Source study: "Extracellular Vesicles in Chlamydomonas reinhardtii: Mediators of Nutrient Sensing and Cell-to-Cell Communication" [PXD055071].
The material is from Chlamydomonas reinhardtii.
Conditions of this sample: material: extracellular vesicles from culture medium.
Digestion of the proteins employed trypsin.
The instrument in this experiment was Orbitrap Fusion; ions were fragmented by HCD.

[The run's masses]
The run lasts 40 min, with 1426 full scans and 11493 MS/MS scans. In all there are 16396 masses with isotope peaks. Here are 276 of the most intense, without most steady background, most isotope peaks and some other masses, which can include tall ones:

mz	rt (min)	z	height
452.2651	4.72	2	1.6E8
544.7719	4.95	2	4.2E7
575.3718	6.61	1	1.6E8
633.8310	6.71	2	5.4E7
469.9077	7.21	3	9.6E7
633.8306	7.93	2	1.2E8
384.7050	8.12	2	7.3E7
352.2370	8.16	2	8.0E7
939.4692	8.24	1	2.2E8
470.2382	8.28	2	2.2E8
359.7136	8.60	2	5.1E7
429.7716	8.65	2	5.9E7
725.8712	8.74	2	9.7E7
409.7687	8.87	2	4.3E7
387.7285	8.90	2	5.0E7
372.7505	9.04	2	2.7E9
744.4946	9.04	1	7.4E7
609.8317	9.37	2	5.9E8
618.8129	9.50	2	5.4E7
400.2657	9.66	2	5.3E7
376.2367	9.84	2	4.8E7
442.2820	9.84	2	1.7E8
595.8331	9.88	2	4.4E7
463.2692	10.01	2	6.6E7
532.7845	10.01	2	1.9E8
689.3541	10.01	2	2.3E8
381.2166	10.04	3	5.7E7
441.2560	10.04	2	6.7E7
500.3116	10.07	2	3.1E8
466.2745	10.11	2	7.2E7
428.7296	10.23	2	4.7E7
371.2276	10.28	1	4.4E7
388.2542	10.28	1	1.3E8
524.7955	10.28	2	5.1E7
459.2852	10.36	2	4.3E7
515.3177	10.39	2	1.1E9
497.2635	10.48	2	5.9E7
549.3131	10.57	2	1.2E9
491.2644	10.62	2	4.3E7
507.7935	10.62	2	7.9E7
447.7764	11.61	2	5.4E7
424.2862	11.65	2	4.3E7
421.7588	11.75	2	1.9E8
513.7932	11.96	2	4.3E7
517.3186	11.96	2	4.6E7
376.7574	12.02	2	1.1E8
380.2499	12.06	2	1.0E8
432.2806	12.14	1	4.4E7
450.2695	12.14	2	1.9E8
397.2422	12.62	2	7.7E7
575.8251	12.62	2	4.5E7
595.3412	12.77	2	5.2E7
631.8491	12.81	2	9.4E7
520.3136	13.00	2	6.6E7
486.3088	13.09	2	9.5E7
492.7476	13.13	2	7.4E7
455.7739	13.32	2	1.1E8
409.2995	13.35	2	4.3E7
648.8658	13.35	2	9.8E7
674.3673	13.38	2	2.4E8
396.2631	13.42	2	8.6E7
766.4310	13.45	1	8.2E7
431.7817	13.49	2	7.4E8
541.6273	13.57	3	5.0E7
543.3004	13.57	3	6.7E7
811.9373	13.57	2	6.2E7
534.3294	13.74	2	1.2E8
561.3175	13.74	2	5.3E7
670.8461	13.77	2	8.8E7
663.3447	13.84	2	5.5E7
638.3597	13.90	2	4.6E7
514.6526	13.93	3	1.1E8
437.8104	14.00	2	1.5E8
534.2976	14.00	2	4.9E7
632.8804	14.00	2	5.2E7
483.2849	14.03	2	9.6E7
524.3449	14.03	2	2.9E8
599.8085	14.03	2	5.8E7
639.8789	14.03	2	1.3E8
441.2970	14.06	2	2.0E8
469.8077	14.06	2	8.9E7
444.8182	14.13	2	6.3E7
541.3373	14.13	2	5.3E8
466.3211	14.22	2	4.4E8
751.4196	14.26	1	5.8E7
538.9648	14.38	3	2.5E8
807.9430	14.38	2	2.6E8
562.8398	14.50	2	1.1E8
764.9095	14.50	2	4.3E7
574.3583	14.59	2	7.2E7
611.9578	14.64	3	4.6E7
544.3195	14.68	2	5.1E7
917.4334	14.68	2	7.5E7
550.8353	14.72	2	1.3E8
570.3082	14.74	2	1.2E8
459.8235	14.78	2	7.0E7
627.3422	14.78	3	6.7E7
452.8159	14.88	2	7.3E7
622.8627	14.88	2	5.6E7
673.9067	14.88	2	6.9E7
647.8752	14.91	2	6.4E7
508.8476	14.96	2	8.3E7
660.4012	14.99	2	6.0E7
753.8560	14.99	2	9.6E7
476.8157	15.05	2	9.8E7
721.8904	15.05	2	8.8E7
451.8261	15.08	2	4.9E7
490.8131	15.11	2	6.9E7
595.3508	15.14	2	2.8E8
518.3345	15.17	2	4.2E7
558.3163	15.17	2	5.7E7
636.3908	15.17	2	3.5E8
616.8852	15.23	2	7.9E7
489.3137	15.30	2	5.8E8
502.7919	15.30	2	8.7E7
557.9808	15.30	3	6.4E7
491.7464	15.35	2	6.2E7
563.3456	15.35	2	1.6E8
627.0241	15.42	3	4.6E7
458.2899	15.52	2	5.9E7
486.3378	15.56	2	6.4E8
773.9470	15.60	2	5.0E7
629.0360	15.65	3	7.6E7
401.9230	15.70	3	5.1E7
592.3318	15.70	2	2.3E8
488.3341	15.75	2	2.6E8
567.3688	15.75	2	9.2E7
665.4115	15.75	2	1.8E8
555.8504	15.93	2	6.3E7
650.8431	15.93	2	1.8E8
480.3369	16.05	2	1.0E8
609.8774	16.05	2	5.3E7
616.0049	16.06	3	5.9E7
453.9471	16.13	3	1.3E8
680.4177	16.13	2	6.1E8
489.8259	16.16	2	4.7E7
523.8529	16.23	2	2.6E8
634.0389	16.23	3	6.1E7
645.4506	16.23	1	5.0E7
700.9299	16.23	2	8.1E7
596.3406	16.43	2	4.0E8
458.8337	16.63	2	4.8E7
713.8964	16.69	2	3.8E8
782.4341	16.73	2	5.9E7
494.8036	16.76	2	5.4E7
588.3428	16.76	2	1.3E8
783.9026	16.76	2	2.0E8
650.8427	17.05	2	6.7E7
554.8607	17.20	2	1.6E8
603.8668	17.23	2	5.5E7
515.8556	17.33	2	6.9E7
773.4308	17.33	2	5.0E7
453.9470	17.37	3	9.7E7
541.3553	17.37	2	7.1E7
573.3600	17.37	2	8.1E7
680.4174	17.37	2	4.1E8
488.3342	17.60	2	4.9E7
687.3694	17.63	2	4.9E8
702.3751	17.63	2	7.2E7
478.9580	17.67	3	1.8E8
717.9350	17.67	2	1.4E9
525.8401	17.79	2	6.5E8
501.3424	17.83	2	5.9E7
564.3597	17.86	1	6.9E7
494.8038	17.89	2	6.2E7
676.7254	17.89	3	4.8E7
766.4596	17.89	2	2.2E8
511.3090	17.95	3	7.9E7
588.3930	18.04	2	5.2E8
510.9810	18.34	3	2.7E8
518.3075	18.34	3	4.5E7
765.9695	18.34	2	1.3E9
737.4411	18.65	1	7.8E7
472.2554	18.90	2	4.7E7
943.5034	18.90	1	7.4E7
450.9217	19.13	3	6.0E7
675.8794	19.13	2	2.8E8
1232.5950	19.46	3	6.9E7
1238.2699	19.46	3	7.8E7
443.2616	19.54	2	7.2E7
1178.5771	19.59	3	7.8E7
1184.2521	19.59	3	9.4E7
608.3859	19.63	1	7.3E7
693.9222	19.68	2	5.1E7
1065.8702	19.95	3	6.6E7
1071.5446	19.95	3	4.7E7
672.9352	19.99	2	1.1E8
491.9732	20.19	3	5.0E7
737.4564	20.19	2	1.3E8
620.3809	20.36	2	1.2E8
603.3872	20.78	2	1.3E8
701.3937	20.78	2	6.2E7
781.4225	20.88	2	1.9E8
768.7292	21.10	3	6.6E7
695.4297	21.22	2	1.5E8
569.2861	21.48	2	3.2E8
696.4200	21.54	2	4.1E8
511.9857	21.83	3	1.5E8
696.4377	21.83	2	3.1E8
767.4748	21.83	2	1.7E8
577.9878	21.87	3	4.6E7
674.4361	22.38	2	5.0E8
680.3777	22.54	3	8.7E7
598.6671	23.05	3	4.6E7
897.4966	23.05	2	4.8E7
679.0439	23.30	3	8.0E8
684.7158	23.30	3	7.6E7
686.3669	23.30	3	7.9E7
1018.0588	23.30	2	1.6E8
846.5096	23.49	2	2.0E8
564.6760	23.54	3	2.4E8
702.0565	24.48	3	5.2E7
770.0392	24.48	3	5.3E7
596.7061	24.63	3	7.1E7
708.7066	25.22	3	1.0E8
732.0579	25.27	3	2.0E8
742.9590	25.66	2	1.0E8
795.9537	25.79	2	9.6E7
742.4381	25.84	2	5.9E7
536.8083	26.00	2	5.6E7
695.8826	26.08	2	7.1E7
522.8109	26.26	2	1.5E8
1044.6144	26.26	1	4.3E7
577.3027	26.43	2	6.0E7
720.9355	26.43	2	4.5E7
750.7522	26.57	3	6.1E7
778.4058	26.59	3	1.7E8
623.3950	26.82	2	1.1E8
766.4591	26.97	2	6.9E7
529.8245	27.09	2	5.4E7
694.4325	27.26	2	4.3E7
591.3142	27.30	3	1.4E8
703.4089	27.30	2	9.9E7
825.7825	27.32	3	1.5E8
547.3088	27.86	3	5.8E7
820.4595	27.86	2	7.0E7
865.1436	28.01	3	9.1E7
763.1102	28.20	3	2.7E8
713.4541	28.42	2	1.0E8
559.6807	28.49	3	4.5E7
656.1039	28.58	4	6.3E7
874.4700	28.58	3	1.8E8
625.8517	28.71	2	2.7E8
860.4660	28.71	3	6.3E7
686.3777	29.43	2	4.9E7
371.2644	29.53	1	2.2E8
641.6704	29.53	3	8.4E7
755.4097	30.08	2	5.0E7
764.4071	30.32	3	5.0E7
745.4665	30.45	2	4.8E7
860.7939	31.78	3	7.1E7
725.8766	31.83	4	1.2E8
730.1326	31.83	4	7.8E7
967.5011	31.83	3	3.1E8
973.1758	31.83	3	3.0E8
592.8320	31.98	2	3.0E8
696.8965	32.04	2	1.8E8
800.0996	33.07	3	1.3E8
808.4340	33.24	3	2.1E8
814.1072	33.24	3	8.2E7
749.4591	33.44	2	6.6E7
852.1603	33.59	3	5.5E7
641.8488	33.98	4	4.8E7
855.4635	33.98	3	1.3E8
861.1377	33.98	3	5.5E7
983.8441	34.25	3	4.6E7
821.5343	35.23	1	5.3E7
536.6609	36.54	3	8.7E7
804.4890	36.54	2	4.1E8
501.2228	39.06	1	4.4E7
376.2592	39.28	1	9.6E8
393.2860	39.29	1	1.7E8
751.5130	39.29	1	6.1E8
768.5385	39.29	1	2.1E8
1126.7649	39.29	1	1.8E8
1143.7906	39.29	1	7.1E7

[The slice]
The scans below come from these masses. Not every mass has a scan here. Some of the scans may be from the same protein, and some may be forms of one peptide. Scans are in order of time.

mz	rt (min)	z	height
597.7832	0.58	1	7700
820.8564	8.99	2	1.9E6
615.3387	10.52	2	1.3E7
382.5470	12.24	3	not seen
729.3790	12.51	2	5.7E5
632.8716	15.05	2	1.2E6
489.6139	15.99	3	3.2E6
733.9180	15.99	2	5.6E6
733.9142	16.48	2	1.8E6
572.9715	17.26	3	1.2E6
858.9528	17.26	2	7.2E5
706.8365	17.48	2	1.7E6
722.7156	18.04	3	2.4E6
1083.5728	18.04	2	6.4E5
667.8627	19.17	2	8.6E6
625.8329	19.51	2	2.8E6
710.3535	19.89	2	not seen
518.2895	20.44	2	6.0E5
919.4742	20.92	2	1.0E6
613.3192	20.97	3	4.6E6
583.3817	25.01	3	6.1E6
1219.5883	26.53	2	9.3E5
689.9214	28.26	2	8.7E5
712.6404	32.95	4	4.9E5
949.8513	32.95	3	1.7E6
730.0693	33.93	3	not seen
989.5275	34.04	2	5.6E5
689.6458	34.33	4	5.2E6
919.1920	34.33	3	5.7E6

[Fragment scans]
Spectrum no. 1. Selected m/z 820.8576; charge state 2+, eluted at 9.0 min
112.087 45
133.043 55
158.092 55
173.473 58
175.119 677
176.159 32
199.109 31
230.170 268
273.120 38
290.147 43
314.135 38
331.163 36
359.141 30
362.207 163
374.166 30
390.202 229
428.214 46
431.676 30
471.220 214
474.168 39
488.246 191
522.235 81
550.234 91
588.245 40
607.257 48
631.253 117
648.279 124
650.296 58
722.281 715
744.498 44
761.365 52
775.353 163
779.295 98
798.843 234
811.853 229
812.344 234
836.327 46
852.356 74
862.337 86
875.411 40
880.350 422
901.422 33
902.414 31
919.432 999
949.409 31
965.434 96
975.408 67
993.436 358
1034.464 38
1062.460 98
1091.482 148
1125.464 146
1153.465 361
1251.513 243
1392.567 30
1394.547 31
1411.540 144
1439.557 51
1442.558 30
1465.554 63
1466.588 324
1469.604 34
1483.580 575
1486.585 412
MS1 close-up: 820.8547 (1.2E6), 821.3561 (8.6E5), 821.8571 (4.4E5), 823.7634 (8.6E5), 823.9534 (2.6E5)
Leading candidate: [TMT6plex]-C[Carbamidomethyl]C[Carbamidomethyl]GDGTIC[Carbamidomethyl]PTDR
ID confidence: 0.99
Protein: Uncharacterized protein (CHLRE_17g737300v5, A0A2K3CRH3)
Explained peaks:
m/z 112.087: immonium R-17
m/z 133.043: immonium C(cam)
m/z 158.092: y1-17
m/z 175.119: y1
m/z 199.109: int. PT
m/z 230.170: cleaved tag
m/z 273.120: y2-17
m/z 290.147: y2
m/z 314.135: int. PTD
m/z 359.141: int. C[Carbamidomethyl]PT
m/z 362.207: a1
m/z 374.166: y3-17
m/z 390.202: b1
m/z 471.220: y4-17
m/z 474.168: int. C[Carbamidomethyl]PTD
m/z 488.246: y4
m/z 522.235: a2
m/z 550.234: b2
m/z 607.257: b3
m/z 631.253: y5-17
m/z 648.279: y5
m/z 722.281: b4
m/z 761.365: y6
m/z 811.853: precursor-18^2
m/z 812.344: precursor-17^2
m/z 852.356: a6
m/z 862.337: b6-18
m/z 880.350: b6
m/z 901.422: y8-18
m/z 902.414: y8-17
m/z 919.432: y8
m/z 965.434: a7
m/z 993.436: b7
m/z 1034.464: y9
m/z 1091.482: y10
m/z 1125.464: a8
m/z 1153.465: b8
m/z 1251.513: y11
m/z 1466.588: b11

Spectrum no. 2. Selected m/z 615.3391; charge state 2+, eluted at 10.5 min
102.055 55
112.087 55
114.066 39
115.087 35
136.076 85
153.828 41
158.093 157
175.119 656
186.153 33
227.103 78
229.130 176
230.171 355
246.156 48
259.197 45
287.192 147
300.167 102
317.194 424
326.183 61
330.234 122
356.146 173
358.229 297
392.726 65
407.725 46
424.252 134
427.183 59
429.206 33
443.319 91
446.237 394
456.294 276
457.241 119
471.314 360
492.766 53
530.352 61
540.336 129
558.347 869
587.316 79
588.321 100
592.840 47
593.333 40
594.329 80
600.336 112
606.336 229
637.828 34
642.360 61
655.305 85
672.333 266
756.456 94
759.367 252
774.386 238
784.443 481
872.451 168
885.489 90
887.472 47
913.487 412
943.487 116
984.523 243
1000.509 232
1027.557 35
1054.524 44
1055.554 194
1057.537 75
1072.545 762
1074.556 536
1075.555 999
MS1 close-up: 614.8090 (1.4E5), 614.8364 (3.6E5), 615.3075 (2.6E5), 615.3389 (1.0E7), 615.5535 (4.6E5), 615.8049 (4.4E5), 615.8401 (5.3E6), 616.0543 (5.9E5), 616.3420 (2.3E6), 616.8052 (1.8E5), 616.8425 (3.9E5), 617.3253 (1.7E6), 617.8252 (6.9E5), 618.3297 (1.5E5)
Leading candidate: [TMT6plex]-GALSPEEAAR
ID confidence: 0.99
Protein: YdbS-like PH domain-containing protein (CHLRE_01g025350v5, A0A2K3E6F2)
Explained peaks:
m/z 102.055: immonium E
m/z 112.087: immonium R-17
m/z 158.093: y1-17
m/z 175.119: y1
m/z 227.103: int. PE
m/z 229.130: y2-17
m/z 230.171: cleaved tag
m/z 246.156: y2
m/z 259.197: a1
m/z 287.192: b1
m/z 300.167: y3-17
m/z 317.194: y3
m/z 330.234: a2
m/z 356.146: int. PEE
m/z 358.229: b2
m/z 427.183: int. PEEA
m/z 429.206: y4-17
m/z 443.319: a3
m/z 446.237: y4
m/z 471.314: b3
m/z 530.352: a4
m/z 540.336: b4-18
m/z 558.347: b4
m/z 606.336: precursor-18^2
m/z 655.305: y6-17
m/z 672.333: y6
m/z 759.367: y7
m/z 784.443: b6
m/z 872.451: y8
m/z 885.489: a7
m/z 913.487: b7
m/z 943.487: y9
m/z 984.523: b8
m/z 1055.554: b9

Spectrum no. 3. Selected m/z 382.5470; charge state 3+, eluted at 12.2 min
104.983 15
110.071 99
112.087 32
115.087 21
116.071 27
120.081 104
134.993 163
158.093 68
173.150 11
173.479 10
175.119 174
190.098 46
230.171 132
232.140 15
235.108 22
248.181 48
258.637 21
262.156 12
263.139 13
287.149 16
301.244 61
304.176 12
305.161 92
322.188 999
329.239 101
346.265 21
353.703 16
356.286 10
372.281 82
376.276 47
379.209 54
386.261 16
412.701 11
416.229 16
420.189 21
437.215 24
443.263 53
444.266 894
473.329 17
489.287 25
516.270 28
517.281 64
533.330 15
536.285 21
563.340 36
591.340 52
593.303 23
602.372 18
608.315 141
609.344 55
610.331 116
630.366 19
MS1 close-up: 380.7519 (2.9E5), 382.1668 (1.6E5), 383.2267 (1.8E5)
Leading candidate: [TMT6plex]-EGTIHFGR
ID confidence: 0.90
Protein: Molybdopterin biosynthesis protein CNX1 (CHLRE_10g451400v5, A0A2K3DB71)
Explained peaks:
m/z 110.071: immonium H
m/z 112.087: immonium R-17
m/z 120.081: immonium F
m/z 158.093: y1-17
m/z 175.119: y1
m/z 230.171: cleaved tag
m/z 232.140: y2
m/z 258.637: y4^2
m/z 379.209: y3
m/z 489.287: a3
m/z 516.270: y4
m/z 517.281: b3
m/z 602.372: a4
m/z 630.366: b4

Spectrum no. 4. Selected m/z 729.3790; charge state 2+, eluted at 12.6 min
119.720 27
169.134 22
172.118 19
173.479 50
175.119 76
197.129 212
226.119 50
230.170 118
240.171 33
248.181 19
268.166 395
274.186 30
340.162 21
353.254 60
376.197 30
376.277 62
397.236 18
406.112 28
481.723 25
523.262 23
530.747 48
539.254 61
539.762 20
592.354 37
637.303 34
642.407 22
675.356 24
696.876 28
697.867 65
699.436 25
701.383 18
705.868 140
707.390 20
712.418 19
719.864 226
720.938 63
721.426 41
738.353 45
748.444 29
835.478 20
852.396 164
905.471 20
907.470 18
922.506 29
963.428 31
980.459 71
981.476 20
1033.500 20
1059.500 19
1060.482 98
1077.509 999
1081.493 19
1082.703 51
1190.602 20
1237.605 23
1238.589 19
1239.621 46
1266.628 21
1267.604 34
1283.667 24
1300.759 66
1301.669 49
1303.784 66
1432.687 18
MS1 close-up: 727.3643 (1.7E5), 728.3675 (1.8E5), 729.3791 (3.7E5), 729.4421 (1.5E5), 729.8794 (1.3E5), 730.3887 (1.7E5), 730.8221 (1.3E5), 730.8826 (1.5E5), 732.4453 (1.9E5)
Leading candidate: no reliable match

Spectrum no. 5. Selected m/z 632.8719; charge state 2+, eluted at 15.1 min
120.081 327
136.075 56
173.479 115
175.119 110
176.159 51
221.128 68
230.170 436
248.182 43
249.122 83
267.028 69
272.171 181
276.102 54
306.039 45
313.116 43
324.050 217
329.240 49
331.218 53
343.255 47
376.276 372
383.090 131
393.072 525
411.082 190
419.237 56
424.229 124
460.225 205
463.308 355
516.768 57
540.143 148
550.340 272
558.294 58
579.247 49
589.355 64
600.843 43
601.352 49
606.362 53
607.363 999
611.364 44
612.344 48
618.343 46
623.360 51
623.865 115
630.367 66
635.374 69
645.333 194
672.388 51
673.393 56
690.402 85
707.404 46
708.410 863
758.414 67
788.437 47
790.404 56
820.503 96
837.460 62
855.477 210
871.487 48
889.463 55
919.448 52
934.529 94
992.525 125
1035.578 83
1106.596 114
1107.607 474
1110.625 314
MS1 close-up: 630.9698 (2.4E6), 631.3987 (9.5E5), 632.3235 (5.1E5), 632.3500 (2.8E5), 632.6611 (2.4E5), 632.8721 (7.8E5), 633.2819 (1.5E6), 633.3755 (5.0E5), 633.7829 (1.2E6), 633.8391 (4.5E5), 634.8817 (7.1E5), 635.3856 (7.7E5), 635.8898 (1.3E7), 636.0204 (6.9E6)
Leading candidate: [TMT6plex]-TGLEC[Carbamidomethyl]VK[TMT6plex]
ID confidence: 0.35
Protein: NAD(P)-binding domain-containing protein (CHLRE_13g575850v5, A8HT63), if the peptide is right
Explained peaks:
m/z 230.170: cleaved tag
m/z 331.218: b1
m/z 376.276: y1
m/z 618.343: y3-17
m/z 623.865: precursor-18^2
m/z 630.367: b4
m/z 635.374: y3
m/z 790.404: b5
m/z 889.463: b6
m/z 934.529: y6

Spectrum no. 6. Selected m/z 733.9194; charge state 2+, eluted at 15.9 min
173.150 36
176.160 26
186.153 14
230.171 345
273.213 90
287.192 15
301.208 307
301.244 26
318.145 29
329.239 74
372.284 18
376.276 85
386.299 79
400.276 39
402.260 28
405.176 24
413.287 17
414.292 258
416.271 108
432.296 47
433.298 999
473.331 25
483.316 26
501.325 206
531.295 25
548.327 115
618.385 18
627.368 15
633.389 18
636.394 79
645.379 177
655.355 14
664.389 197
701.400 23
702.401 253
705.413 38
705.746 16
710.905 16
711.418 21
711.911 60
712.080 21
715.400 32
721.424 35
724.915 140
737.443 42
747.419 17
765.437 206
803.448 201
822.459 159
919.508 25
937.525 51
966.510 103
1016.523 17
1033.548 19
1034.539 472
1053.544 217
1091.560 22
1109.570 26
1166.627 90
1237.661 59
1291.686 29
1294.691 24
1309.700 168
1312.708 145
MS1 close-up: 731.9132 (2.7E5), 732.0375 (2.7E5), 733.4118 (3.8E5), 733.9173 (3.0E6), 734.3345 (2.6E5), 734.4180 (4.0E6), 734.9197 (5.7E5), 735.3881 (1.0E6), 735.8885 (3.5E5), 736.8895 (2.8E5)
Leading candidate: [TMT6plex]-AISYTGPN[Deamidated]GK[TMT6plex]
ID confidence: 0.99
Protein: Malate synthase (MS1, Q6X898)
Explained peaks:
m/z 230.171: cleaved tag
m/z 273.213: a1
m/z 301.208: b1
m/z 376.276: y1
m/z 386.299: a2
m/z 414.292: b2
m/z 416.271: y2-17
m/z 433.298: y2
m/z 473.331: a3
m/z 483.316: b3-18
m/z 501.325: b3
m/z 531.295: y3-17
m/z 548.327: y3
m/z 627.368: y4-18
m/z 636.394: a4
m/z 645.379: y4
m/z 664.389: b4
m/z 702.401: y5
m/z 724.915: precursor-18^2
m/z 737.443: a5
m/z 747.419: b5-18
m/z 765.437: b5
m/z 803.448: y6
m/z 822.459: b6
m/z 919.508: b7
m/z 966.510: y7
m/z 1016.523: b8-18
m/z 1034.539: b8
m/z 1053.544: y8
m/z 1091.560: b9
m/z 1166.627: y9

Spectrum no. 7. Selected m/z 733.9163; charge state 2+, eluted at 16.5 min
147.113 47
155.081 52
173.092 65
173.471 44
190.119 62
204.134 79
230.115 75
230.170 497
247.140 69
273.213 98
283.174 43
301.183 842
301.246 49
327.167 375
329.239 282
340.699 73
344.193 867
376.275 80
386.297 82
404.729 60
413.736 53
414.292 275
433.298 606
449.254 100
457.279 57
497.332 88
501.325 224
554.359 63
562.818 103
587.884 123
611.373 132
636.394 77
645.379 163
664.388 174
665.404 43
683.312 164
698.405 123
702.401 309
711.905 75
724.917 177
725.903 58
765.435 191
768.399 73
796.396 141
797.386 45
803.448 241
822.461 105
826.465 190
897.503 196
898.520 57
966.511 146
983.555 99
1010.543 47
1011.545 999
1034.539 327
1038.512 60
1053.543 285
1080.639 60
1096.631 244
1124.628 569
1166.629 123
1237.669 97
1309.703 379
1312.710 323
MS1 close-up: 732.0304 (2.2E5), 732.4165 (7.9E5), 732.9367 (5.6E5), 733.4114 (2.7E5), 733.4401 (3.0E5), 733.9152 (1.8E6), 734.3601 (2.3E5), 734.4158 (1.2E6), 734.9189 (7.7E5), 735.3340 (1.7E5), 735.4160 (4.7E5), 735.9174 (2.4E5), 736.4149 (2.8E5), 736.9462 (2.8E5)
The same precursor as scan 6. The peaks in common include that scan's y1, y2, y4, y5, y6, y7, y8 and y9.
Leading candidate: [TMT6plex]-AISYTGPN[Deamidated]GK[TMT6plex]
ID confidence: 0.99
Protein: Malate synthase (MS1, Q6X898)
Explained peaks:
m/z 230.170: cleaved tag
m/z 273.213: a1
m/z 376.275: y1
m/z 386.297: a2
m/z 414.292: b2
m/z 433.298: y2
m/z 501.325: b3
m/z 636.394: a4
m/z 645.379: y4
m/z 664.388: b4
m/z 702.401: y5
m/z 724.917: precursor-18^2
m/z 765.435: b5
m/z 803.448: y6
m/z 822.461: b6
m/z 966.511: y7
m/z 1034.539: b8
m/z 1053.543: y8
m/z 1166.629: y9

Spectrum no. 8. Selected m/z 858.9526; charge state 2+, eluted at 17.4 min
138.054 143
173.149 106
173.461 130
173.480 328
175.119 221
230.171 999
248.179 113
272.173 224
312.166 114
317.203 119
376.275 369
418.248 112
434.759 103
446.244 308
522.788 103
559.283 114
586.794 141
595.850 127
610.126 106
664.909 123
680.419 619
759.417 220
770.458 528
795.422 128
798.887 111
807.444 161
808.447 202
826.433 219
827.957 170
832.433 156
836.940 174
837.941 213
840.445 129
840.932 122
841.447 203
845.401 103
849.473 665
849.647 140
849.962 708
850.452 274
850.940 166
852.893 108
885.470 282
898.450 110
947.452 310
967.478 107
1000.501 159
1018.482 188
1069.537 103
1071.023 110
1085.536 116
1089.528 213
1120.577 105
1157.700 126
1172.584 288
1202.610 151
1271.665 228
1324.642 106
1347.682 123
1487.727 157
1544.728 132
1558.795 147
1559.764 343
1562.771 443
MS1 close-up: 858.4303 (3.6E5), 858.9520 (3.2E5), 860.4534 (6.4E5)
Leading candidate: [TMT6plex]-SEVTADDAALVSGPR
ID confidence: 0.99
Protein: DEK-C domain-containing protein (CHLRE_12g513150v5, A8JH97)
Explained peaks:
m/z 175.119: y1
m/z 230.171: cleaved tag
m/z 272.173: y2
m/z 312.166: y3-17
m/z 317.203: b1
m/z 418.248: a2
m/z 446.244: b2
m/z 586.794: y12^2
m/z 770.458: y8
m/z 832.433: b6
m/z 849.962: precursor-18^2
m/z 850.452: precursor-17^2
m/z 885.470: y9
m/z 947.452: b7
m/z 1000.501: y10
m/z 1018.482: b8
m/z 1089.528: b9
m/z 1172.584: y12
m/z 1202.610: b10
m/z 1271.665: y13

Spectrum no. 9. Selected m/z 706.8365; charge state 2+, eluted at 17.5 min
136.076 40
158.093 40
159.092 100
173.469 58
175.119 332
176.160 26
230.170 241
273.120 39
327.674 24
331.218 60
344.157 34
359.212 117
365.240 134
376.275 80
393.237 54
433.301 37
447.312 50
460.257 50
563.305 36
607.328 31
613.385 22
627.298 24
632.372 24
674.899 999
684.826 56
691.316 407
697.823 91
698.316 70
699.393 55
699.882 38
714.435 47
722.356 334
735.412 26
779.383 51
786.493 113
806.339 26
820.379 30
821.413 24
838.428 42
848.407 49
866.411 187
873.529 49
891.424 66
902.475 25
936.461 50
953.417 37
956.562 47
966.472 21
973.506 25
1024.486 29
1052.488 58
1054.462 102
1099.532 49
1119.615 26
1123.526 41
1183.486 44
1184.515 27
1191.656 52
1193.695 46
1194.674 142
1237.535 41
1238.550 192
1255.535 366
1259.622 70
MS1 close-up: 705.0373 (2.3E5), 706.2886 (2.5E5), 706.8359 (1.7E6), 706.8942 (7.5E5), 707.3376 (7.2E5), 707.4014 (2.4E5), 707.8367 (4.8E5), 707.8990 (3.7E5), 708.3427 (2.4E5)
Leading candidate: [TMT6plex]-ETFDGSWADR
ID confidence: 0.99
Protein: Calreticulin (Q9STD3)
Explained peaks:
m/z 158.093: y1-17
m/z 159.092: immonium W
m/z 175.119: y1
m/z 230.170: cleaved tag
m/z 273.120: y2-17
m/z 331.218: a1
m/z 344.157: y3-17
m/z 359.212: b1
m/z 460.257: b2
m/z 607.328: b3
m/z 691.316: y6
m/z 697.823: precursor-18^2
m/z 698.316: precursor-17^2
m/z 722.356: b4
m/z 779.383: b5
m/z 806.339: y7
m/z 848.407: b6-18
m/z 866.411: b6
m/z 953.417: y8
m/z 1052.488: b7
m/z 1054.462: y9
m/z 1123.526: b8
m/z 1238.550: b9

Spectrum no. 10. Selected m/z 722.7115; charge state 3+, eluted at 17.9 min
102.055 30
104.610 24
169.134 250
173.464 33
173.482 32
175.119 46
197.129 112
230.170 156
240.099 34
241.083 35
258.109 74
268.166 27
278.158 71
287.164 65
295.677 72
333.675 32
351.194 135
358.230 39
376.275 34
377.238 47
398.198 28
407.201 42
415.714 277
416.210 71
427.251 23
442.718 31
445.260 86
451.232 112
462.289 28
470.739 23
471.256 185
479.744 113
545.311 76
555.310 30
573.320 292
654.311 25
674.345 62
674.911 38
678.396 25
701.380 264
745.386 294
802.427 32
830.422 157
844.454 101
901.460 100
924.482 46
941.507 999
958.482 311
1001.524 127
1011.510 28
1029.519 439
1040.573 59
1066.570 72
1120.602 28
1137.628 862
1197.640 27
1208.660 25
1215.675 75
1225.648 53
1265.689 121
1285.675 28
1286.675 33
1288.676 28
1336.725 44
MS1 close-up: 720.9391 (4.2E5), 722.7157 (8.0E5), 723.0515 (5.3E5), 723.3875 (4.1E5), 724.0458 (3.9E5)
Leading candidate: [TMT6plex]-AGSQQEAGAPVPVAEEQLR
ID confidence: 0.90
Protein: EF-1-gamma C-terminal domain-containing protein (CHLRE_16g690991v5, A0A2K3CW94)
Explained peaks:
m/z 102.055: immonium E
m/z 169.134: int. PV-28
m/z 175.119: y1
m/z 197.129: int. PV
m/z 230.170: cleaved tag
m/z 240.099: int. QE-18
m/z 258.109: int. QE
m/z 268.166: int. APV
m/z 358.230: b2
m/z 427.251: b3-18
m/z 445.260: b3
m/z 471.256: y8^2
m/z 545.311: y4
m/z 555.310: b4-18
m/z 573.320: b4
m/z 654.311: int. PVAEEQ
m/z 674.345: y5
m/z 701.380: b5
m/z 745.386: y6
m/z 802.427: a6
m/z 830.422: b6
m/z 844.454: y7
m/z 901.460: b7
m/z 924.482: y8-17
m/z 941.507: y8
m/z 958.482: b8
m/z 1001.524: a9
m/z 1011.510: b9-18
m/z 1029.519: b9
m/z 1040.573: y9
m/z 1120.602: y10-17
m/z 1137.628: y10
m/z 1197.640: a11
m/z 1208.660: y11
m/z 1225.648: b11
m/z 1265.689: y12
m/z 1336.725: y13

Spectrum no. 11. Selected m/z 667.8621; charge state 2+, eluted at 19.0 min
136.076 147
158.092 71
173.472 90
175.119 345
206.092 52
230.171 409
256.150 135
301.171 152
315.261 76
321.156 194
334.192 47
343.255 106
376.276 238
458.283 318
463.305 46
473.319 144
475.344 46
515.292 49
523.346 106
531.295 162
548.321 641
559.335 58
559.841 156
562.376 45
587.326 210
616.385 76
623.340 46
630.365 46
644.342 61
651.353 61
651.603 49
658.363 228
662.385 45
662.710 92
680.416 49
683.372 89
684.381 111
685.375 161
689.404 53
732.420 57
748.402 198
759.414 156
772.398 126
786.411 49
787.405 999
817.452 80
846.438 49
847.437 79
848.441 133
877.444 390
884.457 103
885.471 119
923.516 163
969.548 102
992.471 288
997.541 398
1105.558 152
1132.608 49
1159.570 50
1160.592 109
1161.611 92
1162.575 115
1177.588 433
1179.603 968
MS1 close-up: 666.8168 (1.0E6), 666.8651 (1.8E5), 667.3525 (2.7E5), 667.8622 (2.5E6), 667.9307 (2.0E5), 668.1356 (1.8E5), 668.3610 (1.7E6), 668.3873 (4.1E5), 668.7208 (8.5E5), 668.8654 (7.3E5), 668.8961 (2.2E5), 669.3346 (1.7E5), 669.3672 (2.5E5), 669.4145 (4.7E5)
Leading candidate: [TMT6plex]-LDEAEPLYR
ID confidence: 0.99
Protein: Uncharacterized protein (CHLRE_12g495250v5, A0A2K3D212)
Explained peaks:
m/z 136.076: immonium Y
m/z 158.092: y1-17
m/z 175.119: y1
m/z 230.171: cleaved tag
m/z 315.261: a1
m/z 321.156: y2-17
m/z 343.255: b1
m/z 458.283: b2
m/z 531.295: y4-17
m/z 548.321: y4
m/z 559.335: a3
m/z 587.326: b3
m/z 630.365: a4
m/z 658.363: b4
m/z 748.402: y6
m/z 759.414: a5
m/z 787.405: b5
m/z 877.444: y7
m/z 884.457: b6
m/z 969.548: a7
m/z 992.471: y8
m/z 997.541: b7

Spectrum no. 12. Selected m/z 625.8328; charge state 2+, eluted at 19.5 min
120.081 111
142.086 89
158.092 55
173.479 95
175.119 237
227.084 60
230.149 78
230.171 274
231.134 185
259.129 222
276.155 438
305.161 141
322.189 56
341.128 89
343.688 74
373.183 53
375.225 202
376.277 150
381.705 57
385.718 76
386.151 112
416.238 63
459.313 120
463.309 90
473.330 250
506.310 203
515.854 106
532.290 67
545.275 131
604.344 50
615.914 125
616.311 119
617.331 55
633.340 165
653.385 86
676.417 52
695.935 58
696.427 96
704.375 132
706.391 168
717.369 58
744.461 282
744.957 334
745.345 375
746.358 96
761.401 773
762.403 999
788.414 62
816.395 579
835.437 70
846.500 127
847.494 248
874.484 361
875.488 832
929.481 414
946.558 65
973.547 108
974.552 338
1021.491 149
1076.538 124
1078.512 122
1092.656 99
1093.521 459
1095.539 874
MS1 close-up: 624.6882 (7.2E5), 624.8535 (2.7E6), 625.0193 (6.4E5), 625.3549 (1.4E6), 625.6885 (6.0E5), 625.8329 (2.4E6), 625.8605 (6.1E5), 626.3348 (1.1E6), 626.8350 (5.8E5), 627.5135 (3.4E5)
Leading candidate: [TMT6plex]-GEEAEALFR
ID confidence: 0.99
Protein: Uncharacterized protein (CHLRE_12g495250v5, A0A2K3D212)
Explained peaks:
m/z 120.081: immonium F
m/z 158.092: y1-17
m/z 175.119: y1
m/z 230.171: cleaved tag
m/z 305.161: y2-17
m/z 322.189: y2
m/z 416.238: b2
m/z 506.310: y4
m/z 545.275: b3
m/z 616.311: b4
m/z 617.331: precursor-17^2
m/z 706.391: y6
m/z 745.345: b5
m/z 816.395: b6
m/z 835.437: y7
m/z 929.481: b7
m/z 1076.538: b8

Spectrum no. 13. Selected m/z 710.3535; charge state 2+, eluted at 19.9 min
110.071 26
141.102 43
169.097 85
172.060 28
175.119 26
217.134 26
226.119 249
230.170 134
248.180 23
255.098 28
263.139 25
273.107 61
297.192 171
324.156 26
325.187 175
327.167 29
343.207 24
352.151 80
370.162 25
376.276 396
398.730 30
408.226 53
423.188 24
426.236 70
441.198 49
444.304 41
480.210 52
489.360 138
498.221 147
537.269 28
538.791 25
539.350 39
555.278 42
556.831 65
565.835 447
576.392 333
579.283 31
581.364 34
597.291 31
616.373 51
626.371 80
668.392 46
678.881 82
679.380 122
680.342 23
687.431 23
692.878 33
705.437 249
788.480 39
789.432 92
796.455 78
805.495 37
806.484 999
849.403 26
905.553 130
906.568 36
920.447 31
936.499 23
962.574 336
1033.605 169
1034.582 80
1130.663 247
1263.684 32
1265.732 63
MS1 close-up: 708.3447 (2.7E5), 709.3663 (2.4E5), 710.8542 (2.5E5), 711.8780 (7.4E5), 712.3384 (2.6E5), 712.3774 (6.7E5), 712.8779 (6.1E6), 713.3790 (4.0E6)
Leading candidate: not identified

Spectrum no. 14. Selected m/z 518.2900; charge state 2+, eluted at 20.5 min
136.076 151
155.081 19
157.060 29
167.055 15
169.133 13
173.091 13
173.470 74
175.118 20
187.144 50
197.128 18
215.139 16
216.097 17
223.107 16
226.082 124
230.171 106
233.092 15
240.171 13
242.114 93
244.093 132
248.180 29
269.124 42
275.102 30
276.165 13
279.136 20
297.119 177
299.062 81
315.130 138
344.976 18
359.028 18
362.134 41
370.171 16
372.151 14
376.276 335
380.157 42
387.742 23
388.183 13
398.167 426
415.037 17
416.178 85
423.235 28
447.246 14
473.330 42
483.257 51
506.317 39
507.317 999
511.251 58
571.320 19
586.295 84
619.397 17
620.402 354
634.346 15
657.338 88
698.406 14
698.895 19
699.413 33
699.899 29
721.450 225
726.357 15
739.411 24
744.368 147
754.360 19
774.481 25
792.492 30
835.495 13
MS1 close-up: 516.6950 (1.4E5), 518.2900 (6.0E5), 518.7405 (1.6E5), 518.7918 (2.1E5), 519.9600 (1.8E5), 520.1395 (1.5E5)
Leading candidate: unknown

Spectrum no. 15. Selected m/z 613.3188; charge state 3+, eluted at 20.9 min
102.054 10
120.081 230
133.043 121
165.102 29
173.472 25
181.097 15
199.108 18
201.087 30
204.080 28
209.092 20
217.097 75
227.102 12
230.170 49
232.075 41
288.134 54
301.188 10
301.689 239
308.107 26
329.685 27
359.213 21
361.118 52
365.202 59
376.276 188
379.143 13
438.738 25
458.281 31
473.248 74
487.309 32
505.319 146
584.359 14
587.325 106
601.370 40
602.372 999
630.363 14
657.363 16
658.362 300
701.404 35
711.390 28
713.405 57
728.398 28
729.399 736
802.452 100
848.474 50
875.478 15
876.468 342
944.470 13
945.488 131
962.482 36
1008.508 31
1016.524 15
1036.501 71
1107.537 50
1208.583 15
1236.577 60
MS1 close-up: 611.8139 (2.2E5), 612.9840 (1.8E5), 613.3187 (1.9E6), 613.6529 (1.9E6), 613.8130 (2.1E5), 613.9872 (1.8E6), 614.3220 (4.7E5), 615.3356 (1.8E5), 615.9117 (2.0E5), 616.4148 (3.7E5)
Leading candidate: [TMT6plex]-EVEAAFC[Carbamidomethyl]AEPEK[TMT6plex]
ID confidence: 0.99
Protein: YdbS-like PH domain-containing protein (CHLRE_01g025350v5, A0A2K3E6F2)
Explained peaks:
m/z 102.054: immonium E
m/z 120.081: immonium F
m/z 133.043: immonium C(cam)
m/z 199.108: int. EP-28
m/z 201.087: int. EA
m/z 204.080: int. C[Carbamidomethyl]A-28
m/z 209.092: int. EP-18
m/z 227.102: int. EP
m/z 230.170: cleaved tag
m/z 232.075: int. C[Carbamidomethyl]A
m/z 301.689: y3^2
m/z 308.107: int. FC[Carbamidomethyl]
m/z 359.213: b1
m/z 361.118: int. C[Carbamidomethyl]AE
m/z 376.276: y1
m/z 379.143: int. AFC[Carbamidomethyl]
m/z 458.281: b2
m/z 487.309: y2-18
m/z 505.319: y2
m/z 584.359: y3-18
m/z 587.325: b3
m/z 602.372: y3
m/z 630.363: a4
m/z 658.362: b4
m/z 701.404: a5
m/z 711.390: b5-18
m/z 713.405: y4-18
m/z 729.399: b5
m/z 802.452: y5
m/z 848.474: a6
m/z 876.468: b6
m/z 944.470: y6-18
m/z 962.482: y6
m/z 1008.508: a7
m/z 1036.501: b7
m/z 1107.537: b8
m/z 1208.583: a9
m/z 1236.577: b9

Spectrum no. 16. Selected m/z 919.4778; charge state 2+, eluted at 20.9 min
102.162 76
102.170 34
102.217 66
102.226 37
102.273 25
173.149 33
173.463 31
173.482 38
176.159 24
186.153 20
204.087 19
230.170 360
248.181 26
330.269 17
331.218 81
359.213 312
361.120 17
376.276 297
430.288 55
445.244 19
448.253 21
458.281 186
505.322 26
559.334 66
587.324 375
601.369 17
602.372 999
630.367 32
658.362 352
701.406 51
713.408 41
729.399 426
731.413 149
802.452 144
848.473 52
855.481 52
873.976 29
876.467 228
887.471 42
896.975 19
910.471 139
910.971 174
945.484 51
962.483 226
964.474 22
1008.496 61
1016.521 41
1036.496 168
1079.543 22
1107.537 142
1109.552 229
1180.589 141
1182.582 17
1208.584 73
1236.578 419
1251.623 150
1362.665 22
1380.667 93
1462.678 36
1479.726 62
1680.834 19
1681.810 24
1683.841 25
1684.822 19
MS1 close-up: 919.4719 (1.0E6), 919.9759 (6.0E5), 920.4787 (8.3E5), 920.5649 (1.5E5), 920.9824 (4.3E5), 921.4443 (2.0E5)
The same neutral mass as scan 15, in a different charge state and at about the same time. Shared peaks include that scan's b7, b8, b9, y1, y2, y3, y5 and y6.
Leading candidate: [TMT6plex]-EVEAAFC[Carbamidomethyl]AEPEK[TMT6plex]
ID confidence: 0.99
Protein: YdbS-like PH domain-containing protein (CHLRE_01g025350v5, A0A2K3E6F2)
Explained peaks:
m/z 230.170: cleaved tag
m/z 331.218: a1
m/z 359.213: b1
m/z 361.120: int. C[Carbamidomethyl]AE
m/z 376.276: y1
m/z 430.288: a2
m/z 458.281: b2
m/z 505.322: y2
m/z 559.334: a3
m/z 587.324: b3
m/z 602.372: y3
m/z 630.367: a4
m/z 658.362: b4
m/z 701.406: a5
m/z 713.408: y4-18
m/z 729.399: b5
m/z 731.413: y4
m/z 802.452: y5
m/z 848.473: a6
m/z 876.467: b6
m/z 910.471: precursor-18^2
m/z 910.971: precursor-18^2 iso1
m/z 962.483: y6
m/z 1036.496: b7
m/z 1079.543: a8
m/z 1107.537: b8
m/z 1109.552: y7
m/z 1180.589: y8
m/z 1208.584: a9
m/z 1236.578: b9
m/z 1251.623: y9
m/z 1362.665: y10-18
m/z 1380.667: y10
m/z 1462.678: b11
m/z 1479.726: y11

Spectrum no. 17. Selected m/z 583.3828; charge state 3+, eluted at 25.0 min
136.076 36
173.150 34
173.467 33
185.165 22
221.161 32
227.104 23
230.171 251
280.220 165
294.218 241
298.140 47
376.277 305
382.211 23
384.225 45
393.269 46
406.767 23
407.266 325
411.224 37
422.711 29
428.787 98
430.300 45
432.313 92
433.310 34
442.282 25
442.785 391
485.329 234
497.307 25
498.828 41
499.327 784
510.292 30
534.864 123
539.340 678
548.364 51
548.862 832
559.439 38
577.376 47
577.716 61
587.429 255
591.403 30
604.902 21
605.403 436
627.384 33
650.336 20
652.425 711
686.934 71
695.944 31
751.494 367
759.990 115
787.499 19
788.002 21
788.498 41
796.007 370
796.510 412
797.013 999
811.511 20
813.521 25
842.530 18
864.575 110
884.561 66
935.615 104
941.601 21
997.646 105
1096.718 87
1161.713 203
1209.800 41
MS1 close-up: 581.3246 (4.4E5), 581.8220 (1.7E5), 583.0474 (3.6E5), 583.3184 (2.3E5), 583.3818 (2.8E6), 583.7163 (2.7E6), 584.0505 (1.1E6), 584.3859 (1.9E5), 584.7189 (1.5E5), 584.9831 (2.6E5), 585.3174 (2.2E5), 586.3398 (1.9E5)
Leading candidate: [TMT6plex]-K[TMT6plex]PEALVLYK[TMT6plex]
ID confidence: 0.99
Protein: Uncharacterized protein (CHLRE_12g495250v5, A0A2K3D212)
Explained peaks:
m/z 136.076: immonium Y
m/z 227.104: int. PE
m/z 230.171: cleaved tag
m/z 294.218: b1^2
m/z 298.140: int. PEA
m/z 376.277: y1
m/z 407.266: b3^2
m/z 411.224: int. PEAL
m/z 442.785: b4^2
m/z 499.327: b5^2
m/z 510.292: int. PEALV
m/z 539.340: y2
m/z 548.862: b6^2
m/z 559.439: a1
m/z 577.376: precursor-18^3
m/z 577.716: precursor-18^3 iso1
m/z 587.429: b1
m/z 605.403: b7^2
m/z 652.425: y3
m/z 686.934: b8^2
m/z 751.494: y4
m/z 813.521: b3
m/z 864.575: y5
m/z 884.561: b4
m/z 935.615: y6
m/z 997.646: b5
m/z 1096.718: b6
m/z 1161.713: y8
m/z 1209.800: b7

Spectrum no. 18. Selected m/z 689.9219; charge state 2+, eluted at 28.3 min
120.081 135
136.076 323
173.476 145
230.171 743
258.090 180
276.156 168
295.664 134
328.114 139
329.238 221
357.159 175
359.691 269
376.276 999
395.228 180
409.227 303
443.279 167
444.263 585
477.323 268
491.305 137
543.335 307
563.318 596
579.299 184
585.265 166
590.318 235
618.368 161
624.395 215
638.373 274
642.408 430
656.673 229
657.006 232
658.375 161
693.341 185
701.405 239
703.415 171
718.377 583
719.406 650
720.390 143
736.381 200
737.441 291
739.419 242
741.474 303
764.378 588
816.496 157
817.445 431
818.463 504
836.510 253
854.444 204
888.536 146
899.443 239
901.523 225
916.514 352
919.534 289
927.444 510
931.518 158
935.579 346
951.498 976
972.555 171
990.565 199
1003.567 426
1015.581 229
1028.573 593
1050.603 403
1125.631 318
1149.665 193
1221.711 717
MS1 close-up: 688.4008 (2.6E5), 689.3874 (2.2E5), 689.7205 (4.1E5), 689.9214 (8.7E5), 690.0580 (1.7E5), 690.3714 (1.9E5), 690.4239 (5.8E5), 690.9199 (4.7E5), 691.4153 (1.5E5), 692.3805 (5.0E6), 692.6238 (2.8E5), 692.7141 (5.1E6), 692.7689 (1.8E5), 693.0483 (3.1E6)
Leading candidate: [TMT6plex]-VDVVVFDK[TMT6plex]
ID confidence: 0.99
Protein: P-type Cu(+) transporter (CHLRE_16g682369v5, A0A2K3CU24)
Explained peaks:
m/z 120.081: immonium F
m/z 230.171: cleaved tag
m/z 329.238: b1
m/z 376.276: y1
m/z 444.263: b2
m/z 491.305: y2
m/z 543.335: b3
m/z 624.395: b4-18
m/z 638.373: y3
m/z 642.408: b4
m/z 737.441: y4
m/z 741.474: b5
m/z 836.510: y5
m/z 888.536: b6
m/z 935.579: y6
m/z 1003.567: b7
m/z 1050.603: y7
Probable second peptide in the scan: [TMT6plex]-NVM[Oxidation]QVVVVPDDFTK[TMT6plex], charge 3, m/z 689.05; its peaks: b2 443.279, y2 477.323, b3 590.318, b4 718.377, y4 739.419, b5 817.445, y5 854.444, b6 916.514, y6 951.498, b7 1015.581

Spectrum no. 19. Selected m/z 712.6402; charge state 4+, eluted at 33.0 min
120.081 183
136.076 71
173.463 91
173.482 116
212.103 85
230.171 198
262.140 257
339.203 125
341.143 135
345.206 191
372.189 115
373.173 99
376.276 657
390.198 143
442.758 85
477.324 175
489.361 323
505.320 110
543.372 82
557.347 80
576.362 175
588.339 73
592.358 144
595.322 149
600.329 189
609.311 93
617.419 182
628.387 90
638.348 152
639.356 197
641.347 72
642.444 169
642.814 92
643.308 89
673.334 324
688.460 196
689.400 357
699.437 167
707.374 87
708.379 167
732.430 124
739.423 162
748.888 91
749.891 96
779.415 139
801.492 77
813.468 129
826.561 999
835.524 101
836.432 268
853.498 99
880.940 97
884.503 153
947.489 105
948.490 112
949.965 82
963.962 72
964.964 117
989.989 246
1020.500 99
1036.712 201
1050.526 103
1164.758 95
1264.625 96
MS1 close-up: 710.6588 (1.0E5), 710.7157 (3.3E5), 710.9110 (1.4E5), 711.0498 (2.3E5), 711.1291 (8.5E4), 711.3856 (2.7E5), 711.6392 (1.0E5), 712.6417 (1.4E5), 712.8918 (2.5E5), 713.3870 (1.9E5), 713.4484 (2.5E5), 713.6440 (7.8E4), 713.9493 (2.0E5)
Leading candidate: [TMT6plex]-LVDAANAM[Oxidation]DQAIITPNEFAQIK[TMT6plex]
ID confidence: 0.99
Protein: YdbS-like PH domain-containing protein (CHLRE_01g025350v5, A0A2K3E6F2)
Explained peaks:
m/z 120.081: immonium F
m/z 230.171: cleaved tag
m/z 341.143: int. PNE
m/z 376.276: y1
m/z 489.361: y2
m/z 557.347: b3
m/z 588.339: y8^2
m/z 617.419: y3
m/z 628.387: b4
m/z 688.460: y4
m/z 708.379: precursor-17^4
m/z 813.468: b6
m/z 835.524: y5
m/z 884.503: b7

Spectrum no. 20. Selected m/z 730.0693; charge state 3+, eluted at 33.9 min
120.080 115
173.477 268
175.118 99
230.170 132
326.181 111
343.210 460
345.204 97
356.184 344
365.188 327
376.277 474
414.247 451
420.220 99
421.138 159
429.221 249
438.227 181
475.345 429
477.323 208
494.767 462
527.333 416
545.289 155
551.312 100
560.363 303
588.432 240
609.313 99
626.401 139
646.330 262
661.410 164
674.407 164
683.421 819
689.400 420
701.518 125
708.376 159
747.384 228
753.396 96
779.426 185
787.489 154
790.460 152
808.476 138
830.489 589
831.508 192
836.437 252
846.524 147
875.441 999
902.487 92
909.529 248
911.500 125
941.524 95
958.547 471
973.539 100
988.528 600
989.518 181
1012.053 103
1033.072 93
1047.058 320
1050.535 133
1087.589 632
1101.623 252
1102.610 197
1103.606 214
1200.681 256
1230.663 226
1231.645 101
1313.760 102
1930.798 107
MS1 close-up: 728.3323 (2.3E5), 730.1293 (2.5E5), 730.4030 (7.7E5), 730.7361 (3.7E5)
Leading candidate: [TMT6plex]-GGGGSTTQLLEQFGVLAPAR
ID confidence: 0.99
Protein: Rubisco LSMT substrate-binding domain-containing protein (CHLRE_09g388500v5, A0A2K3DDP1)
Explained peaks:
m/z 120.080: immonium F
m/z 175.118: y1
m/z 230.170: cleaved tag
m/z 326.181: y3-17
m/z 343.210: y3
m/z 414.247: y4
m/z 527.333: y5
m/z 545.289: b5
m/z 626.401: y6
m/z 646.330: b6
m/z 683.421: y7
m/z 747.384: b7
m/z 830.489: y8
m/z 875.441: b8
m/z 941.524: y9-17
m/z 958.547: y9
m/z 988.528: b9
m/z 1087.589: y10
m/z 1101.623: b10
m/z 1200.681: y11
m/z 1230.663: b11
m/z 1313.760: y12

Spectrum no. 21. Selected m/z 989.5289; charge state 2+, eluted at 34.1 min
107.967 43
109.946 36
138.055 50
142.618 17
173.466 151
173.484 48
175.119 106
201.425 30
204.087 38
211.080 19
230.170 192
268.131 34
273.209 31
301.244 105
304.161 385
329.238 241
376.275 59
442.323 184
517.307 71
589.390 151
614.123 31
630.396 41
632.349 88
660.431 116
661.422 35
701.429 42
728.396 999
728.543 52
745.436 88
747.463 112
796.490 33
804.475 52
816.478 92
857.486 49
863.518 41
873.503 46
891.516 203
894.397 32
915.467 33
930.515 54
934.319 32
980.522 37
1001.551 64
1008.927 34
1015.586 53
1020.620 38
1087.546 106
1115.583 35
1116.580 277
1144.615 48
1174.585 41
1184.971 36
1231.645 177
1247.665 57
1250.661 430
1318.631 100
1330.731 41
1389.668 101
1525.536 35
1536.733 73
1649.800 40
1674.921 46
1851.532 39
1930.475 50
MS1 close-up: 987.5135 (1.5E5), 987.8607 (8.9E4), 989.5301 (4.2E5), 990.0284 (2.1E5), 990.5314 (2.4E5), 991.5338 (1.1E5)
Leading candidate: [TMT6plex]-VLFASGSPFDPIVDER
ID confidence: 0.99
Protein: Malic enzyme (CHLRE_14g629750v5, A0A2K3CYM9)
Explained peaks:
m/z 175.119: y1
m/z 230.170: cleaved tag
m/z 301.244: a1
m/z 304.161: y2
m/z 329.238: b1
m/z 442.323: b2
m/z 589.390: b3
m/z 660.431: b4
m/z 728.396: y6
m/z 747.463: b5
m/z 804.475: b6
m/z 863.518: a7
m/z 873.503: b7-18
m/z 891.516: b7
m/z 980.522: precursor-18^2
m/z 1087.546: y9
m/z 1174.585: y10
m/z 1250.661: b10
m/z 1318.631: y12
m/z 1389.668: y13
m/z 1536.733: y14
m/z 1649.800: y15
m/z 1674.921: b14

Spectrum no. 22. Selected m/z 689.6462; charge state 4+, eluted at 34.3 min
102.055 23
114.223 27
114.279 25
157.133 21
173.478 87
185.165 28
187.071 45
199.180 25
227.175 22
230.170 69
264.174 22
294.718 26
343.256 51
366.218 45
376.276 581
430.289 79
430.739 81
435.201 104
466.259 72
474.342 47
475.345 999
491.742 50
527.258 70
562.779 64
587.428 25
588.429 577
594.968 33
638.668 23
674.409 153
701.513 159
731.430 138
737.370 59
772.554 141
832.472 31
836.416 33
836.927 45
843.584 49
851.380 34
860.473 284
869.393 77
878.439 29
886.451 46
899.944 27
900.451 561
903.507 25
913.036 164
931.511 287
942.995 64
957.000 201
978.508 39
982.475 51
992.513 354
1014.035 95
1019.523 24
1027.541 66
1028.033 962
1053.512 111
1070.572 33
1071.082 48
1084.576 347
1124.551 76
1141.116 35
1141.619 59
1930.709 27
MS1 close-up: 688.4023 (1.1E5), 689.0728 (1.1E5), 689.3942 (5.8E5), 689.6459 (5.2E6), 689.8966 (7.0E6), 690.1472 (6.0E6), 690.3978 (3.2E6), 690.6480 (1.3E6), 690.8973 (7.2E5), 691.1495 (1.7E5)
Leading candidate: [TMT6plex]-ISPFGEAPC[Carbamidomethyl]ERPTQIAALLVK[TMT6plex]
ID confidence: 0.99
Protein: Pherophorin domain-containing protein (CHLRE_12g546800v5, A0A2K3D6G6)
Explained peaks:
m/z 102.055: immonium E
m/z 187.071: int. GE
m/z 199.180: int. LL-28
m/z 227.175: int. LL
m/z 230.170: cleaved tag
m/z 294.718: y3^2
m/z 343.256: b1
m/z 376.276: y1
m/z 430.289: b2
m/z 475.345: y2
m/z 588.429: y3
m/z 674.409: b4
m/z 701.513: y4
m/z 731.430: b5
m/z 737.370: b11^2
m/z 772.554: y5
m/z 836.416: b13^2
m/z 843.584: y6
m/z 860.473: b6
m/z 900.451: b14^2
m/z 913.036: y14^2
m/z 931.511: b7
m/z 957.000: b15^2
m/z 992.513: b16^2
m/z 1019.523: b17-17^2
m/z 1028.033: b17^2
m/z 1084.576: b18^2
m/z 1141.116: b19^2
m/z 1141.619: b19^2 iso1

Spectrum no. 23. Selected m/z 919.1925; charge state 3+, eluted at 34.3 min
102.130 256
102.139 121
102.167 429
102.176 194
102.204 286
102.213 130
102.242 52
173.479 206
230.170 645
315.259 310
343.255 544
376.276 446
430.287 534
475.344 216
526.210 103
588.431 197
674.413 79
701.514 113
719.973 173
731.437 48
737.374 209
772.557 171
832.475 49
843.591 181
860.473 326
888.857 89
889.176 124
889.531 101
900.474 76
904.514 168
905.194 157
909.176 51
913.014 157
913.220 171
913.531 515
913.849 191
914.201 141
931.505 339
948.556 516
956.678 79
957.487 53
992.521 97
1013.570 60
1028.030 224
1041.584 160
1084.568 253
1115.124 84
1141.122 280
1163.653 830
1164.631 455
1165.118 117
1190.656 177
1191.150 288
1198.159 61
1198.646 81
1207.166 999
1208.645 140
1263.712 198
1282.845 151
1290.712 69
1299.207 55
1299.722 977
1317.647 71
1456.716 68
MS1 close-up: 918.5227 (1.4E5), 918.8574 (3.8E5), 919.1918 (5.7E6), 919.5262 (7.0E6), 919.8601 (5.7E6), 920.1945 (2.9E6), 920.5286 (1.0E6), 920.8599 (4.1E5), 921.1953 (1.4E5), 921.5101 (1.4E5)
The same neutral mass as scan 22, in a different charge state and at about the same time. Shared peaks include scan 22's b18^2, b19^2, y1, y2, y3, y4, y5 and y6.
Leading candidate: [TMT6plex]-ISPFGEAPC[Carbamidomethyl]ERPTQIAALLVK[TMT6plex]
ID confidence: 0.99
Protein: Pherophorin domain-containing protein (CHLRE_12g546800v5, A0A2K3D6G6)
Explained peaks:
m/z 230.170: cleaved tag
m/z 315.259: a1
m/z 343.255: b1
m/z 376.276: y1
m/z 430.287: b2
m/z 475.344: y2
m/z 588.431: y3
m/z 674.413: b4
m/z 701.514: y4
m/z 719.973: y11^2
m/z 731.437: b5
m/z 737.374: b11^2
m/z 772.557: y5
m/z 843.591: y6
m/z 860.473: b6
m/z 900.474: b14^2
m/z 904.514: y14-17^2
m/z 913.014: y14^2
m/z 913.531: precursor-17^3
m/z 931.505: b7
m/z 948.556: y15^2
m/z 956.678: y7
m/z 992.521: b16^2
m/z 1028.030: b17^2
m/z 1041.584: y17^2
m/z 1084.568: b18^2
m/z 1115.124: y18^2
m/z 1141.122: b19^2
m/z 1163.653: y19^2
m/z 1190.656: b20^2
m/z 1191.150: b20^2 iso1
m/z 1198.159: y20-18^2
m/z 1198.646: y20-17^2
m/z 1207.166: y20^2
m/z 1282.845: y10
m/z 1317.647: b10
m/z 1456.716: b11-17

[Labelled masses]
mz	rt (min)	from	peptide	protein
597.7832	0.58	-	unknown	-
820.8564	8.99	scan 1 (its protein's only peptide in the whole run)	[TMT6plex]-C[Carbamidomethyl]C[Carbamidomethyl]GDGTIC[Carbamidomethyl]PTDR	Uncharacterized protein (A0A2K3CRH3) (rests on one peptide)
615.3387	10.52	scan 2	[TMT6plex]-GALSPEEAAR	YdbS-like PH domain-containing protein (A0A2K3E6F2)
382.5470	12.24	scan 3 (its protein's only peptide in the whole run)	[TMT6plex]-EGTIHFGR	Molybdopterin biosynthesis protein CNX1 (A0A2K3DB71) (rests on one peptide)
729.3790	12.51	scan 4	unknown	-
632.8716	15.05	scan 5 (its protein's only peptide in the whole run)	[TMT6plex]-TGLEC[Carbamidomethyl]VK[TMT6plex] (only a guess)	NAD(P)-binding domain-containing protein (A8HT63), if the peptide is right (rests on one peptide)
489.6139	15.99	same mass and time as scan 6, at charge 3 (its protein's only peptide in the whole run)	[TMT6plex]-AISYTGPN[Deamidated]GK[TMT6plex]	MS1 (rests on one peptide)
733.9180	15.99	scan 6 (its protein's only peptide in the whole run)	[TMT6plex]-AISYTGPN[Deamidated]GK[TMT6plex]	MS1 (rests on one peptide)
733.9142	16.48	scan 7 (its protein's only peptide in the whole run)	[TMT6plex]-AISYTGPN[Deamidated]GK[TMT6plex]	MS1 (rests on one peptide)
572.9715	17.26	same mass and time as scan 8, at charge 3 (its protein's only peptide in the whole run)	[TMT6plex]-SEVTADDAALVSGPR	DEK-C domain-containing protein (A8JH97) (rests on one peptide)
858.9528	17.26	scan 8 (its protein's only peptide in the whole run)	[TMT6plex]-SEVTADDAALVSGPR	DEK-C domain-containing protein (A8JH97) (rests on one peptide)
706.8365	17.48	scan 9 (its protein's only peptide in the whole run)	[TMT6plex]-ETFDGSWADR	Calreticulin (Q9STD3) (rests on one peptide)
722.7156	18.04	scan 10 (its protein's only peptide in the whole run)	[TMT6plex]-AGSQQEAGAPVPVAEEQLR	EF-1-gamma C-terminal domain-containing protein (A0A2K3CW94) (rests on one peptide)
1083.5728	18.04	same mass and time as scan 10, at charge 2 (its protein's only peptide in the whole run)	[TMT6plex]-AGSQQEAGAPVPVAEEQLR	EF-1-gamma C-terminal domain-containing protein (A0A2K3CW94) (rests on one peptide)
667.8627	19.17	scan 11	[TMT6plex]-LDEAEPLYR	Uncharacterized protein (A0A2K3D212)
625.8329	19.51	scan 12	[TMT6plex]-GEEAEALFR	Uncharacterized protein (A0A2K3D212)
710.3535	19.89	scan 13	unknown	-
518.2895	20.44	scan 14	unknown	-
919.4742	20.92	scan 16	[TMT6plex]-EVEAAFC[Carbamidomethyl]AEPEK[TMT6plex]	YdbS-like PH domain-containing protein (A0A2K3E6F2)
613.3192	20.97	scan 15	[TMT6plex]-EVEAAFC[Carbamidomethyl]AEPEK[TMT6plex]	YdbS-like PH domain-containing protein (A0A2K3E6F2)
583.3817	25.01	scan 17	[TMT6plex]-K[TMT6plex]PEALVLYK[TMT6plex]	Uncharacterized protein (A0A2K3D212)
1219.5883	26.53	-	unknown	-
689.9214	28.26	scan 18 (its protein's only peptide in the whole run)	[TMT6plex]-VDVVVFDK[TMT6plex]	P-type Cu(+) transporter (A0A2K3CU24) (rests on one peptide)
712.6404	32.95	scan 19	[TMT6plex]-LVDAANAM[Oxidation]DQAIITPNEFAQIK[TMT6plex]	YdbS-like PH domain-containing protein (A0A2K3E6F2)
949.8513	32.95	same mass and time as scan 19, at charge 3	[TMT6plex]-LVDAANAM[Oxidation]DQAIITPNEFAQIK[TMT6plex]	YdbS-like PH domain-containing protein (A0A2K3E6F2)
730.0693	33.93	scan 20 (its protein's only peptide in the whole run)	[TMT6plex]-GGGGSTTQLLEQFGVLAPAR	Rubisco LSMT substrate-binding domain-containing protein (A0A2K3DDP1) (rests on one peptide)
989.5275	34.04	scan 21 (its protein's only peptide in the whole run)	[TMT6plex]-VLFASGSPFDPIVDER	Malic enzyme (A0A2K3CYM9) (rests on one peptide)
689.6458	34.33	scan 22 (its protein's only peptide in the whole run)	[TMT6plex]-ISPFGEAPC[Carbamidomethyl]ERPTQIAALLVK[TMT6plex]	Pherophorin domain-containing protein (A0A2K3D6G6) (rests on one peptide)
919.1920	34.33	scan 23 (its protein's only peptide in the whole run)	[TMT6plex]-ISPFGEAPC[Carbamidomethyl]ERPTQIAALLVK[TMT6plex]	Pherophorin domain-containing protein (A0A2K3D6G6) (rests on one peptide)

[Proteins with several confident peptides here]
- Scans 2, 15, 16 and 19: 3 peptides of YdbS-like PH domain-containing protein (CHLRE_01g025350v5, A0A2K3E6F2). These scans cover residues 69-80, 134-143 and 159-180 of its 189 residues.
- Scans 11, 12 and 17: 3 peptides of Uncharacterized protein (CHLRE_12g495250v5, A0A2K3D212). These scans cover residues 396-404, 522-530 and 690-698 of its 730 residues.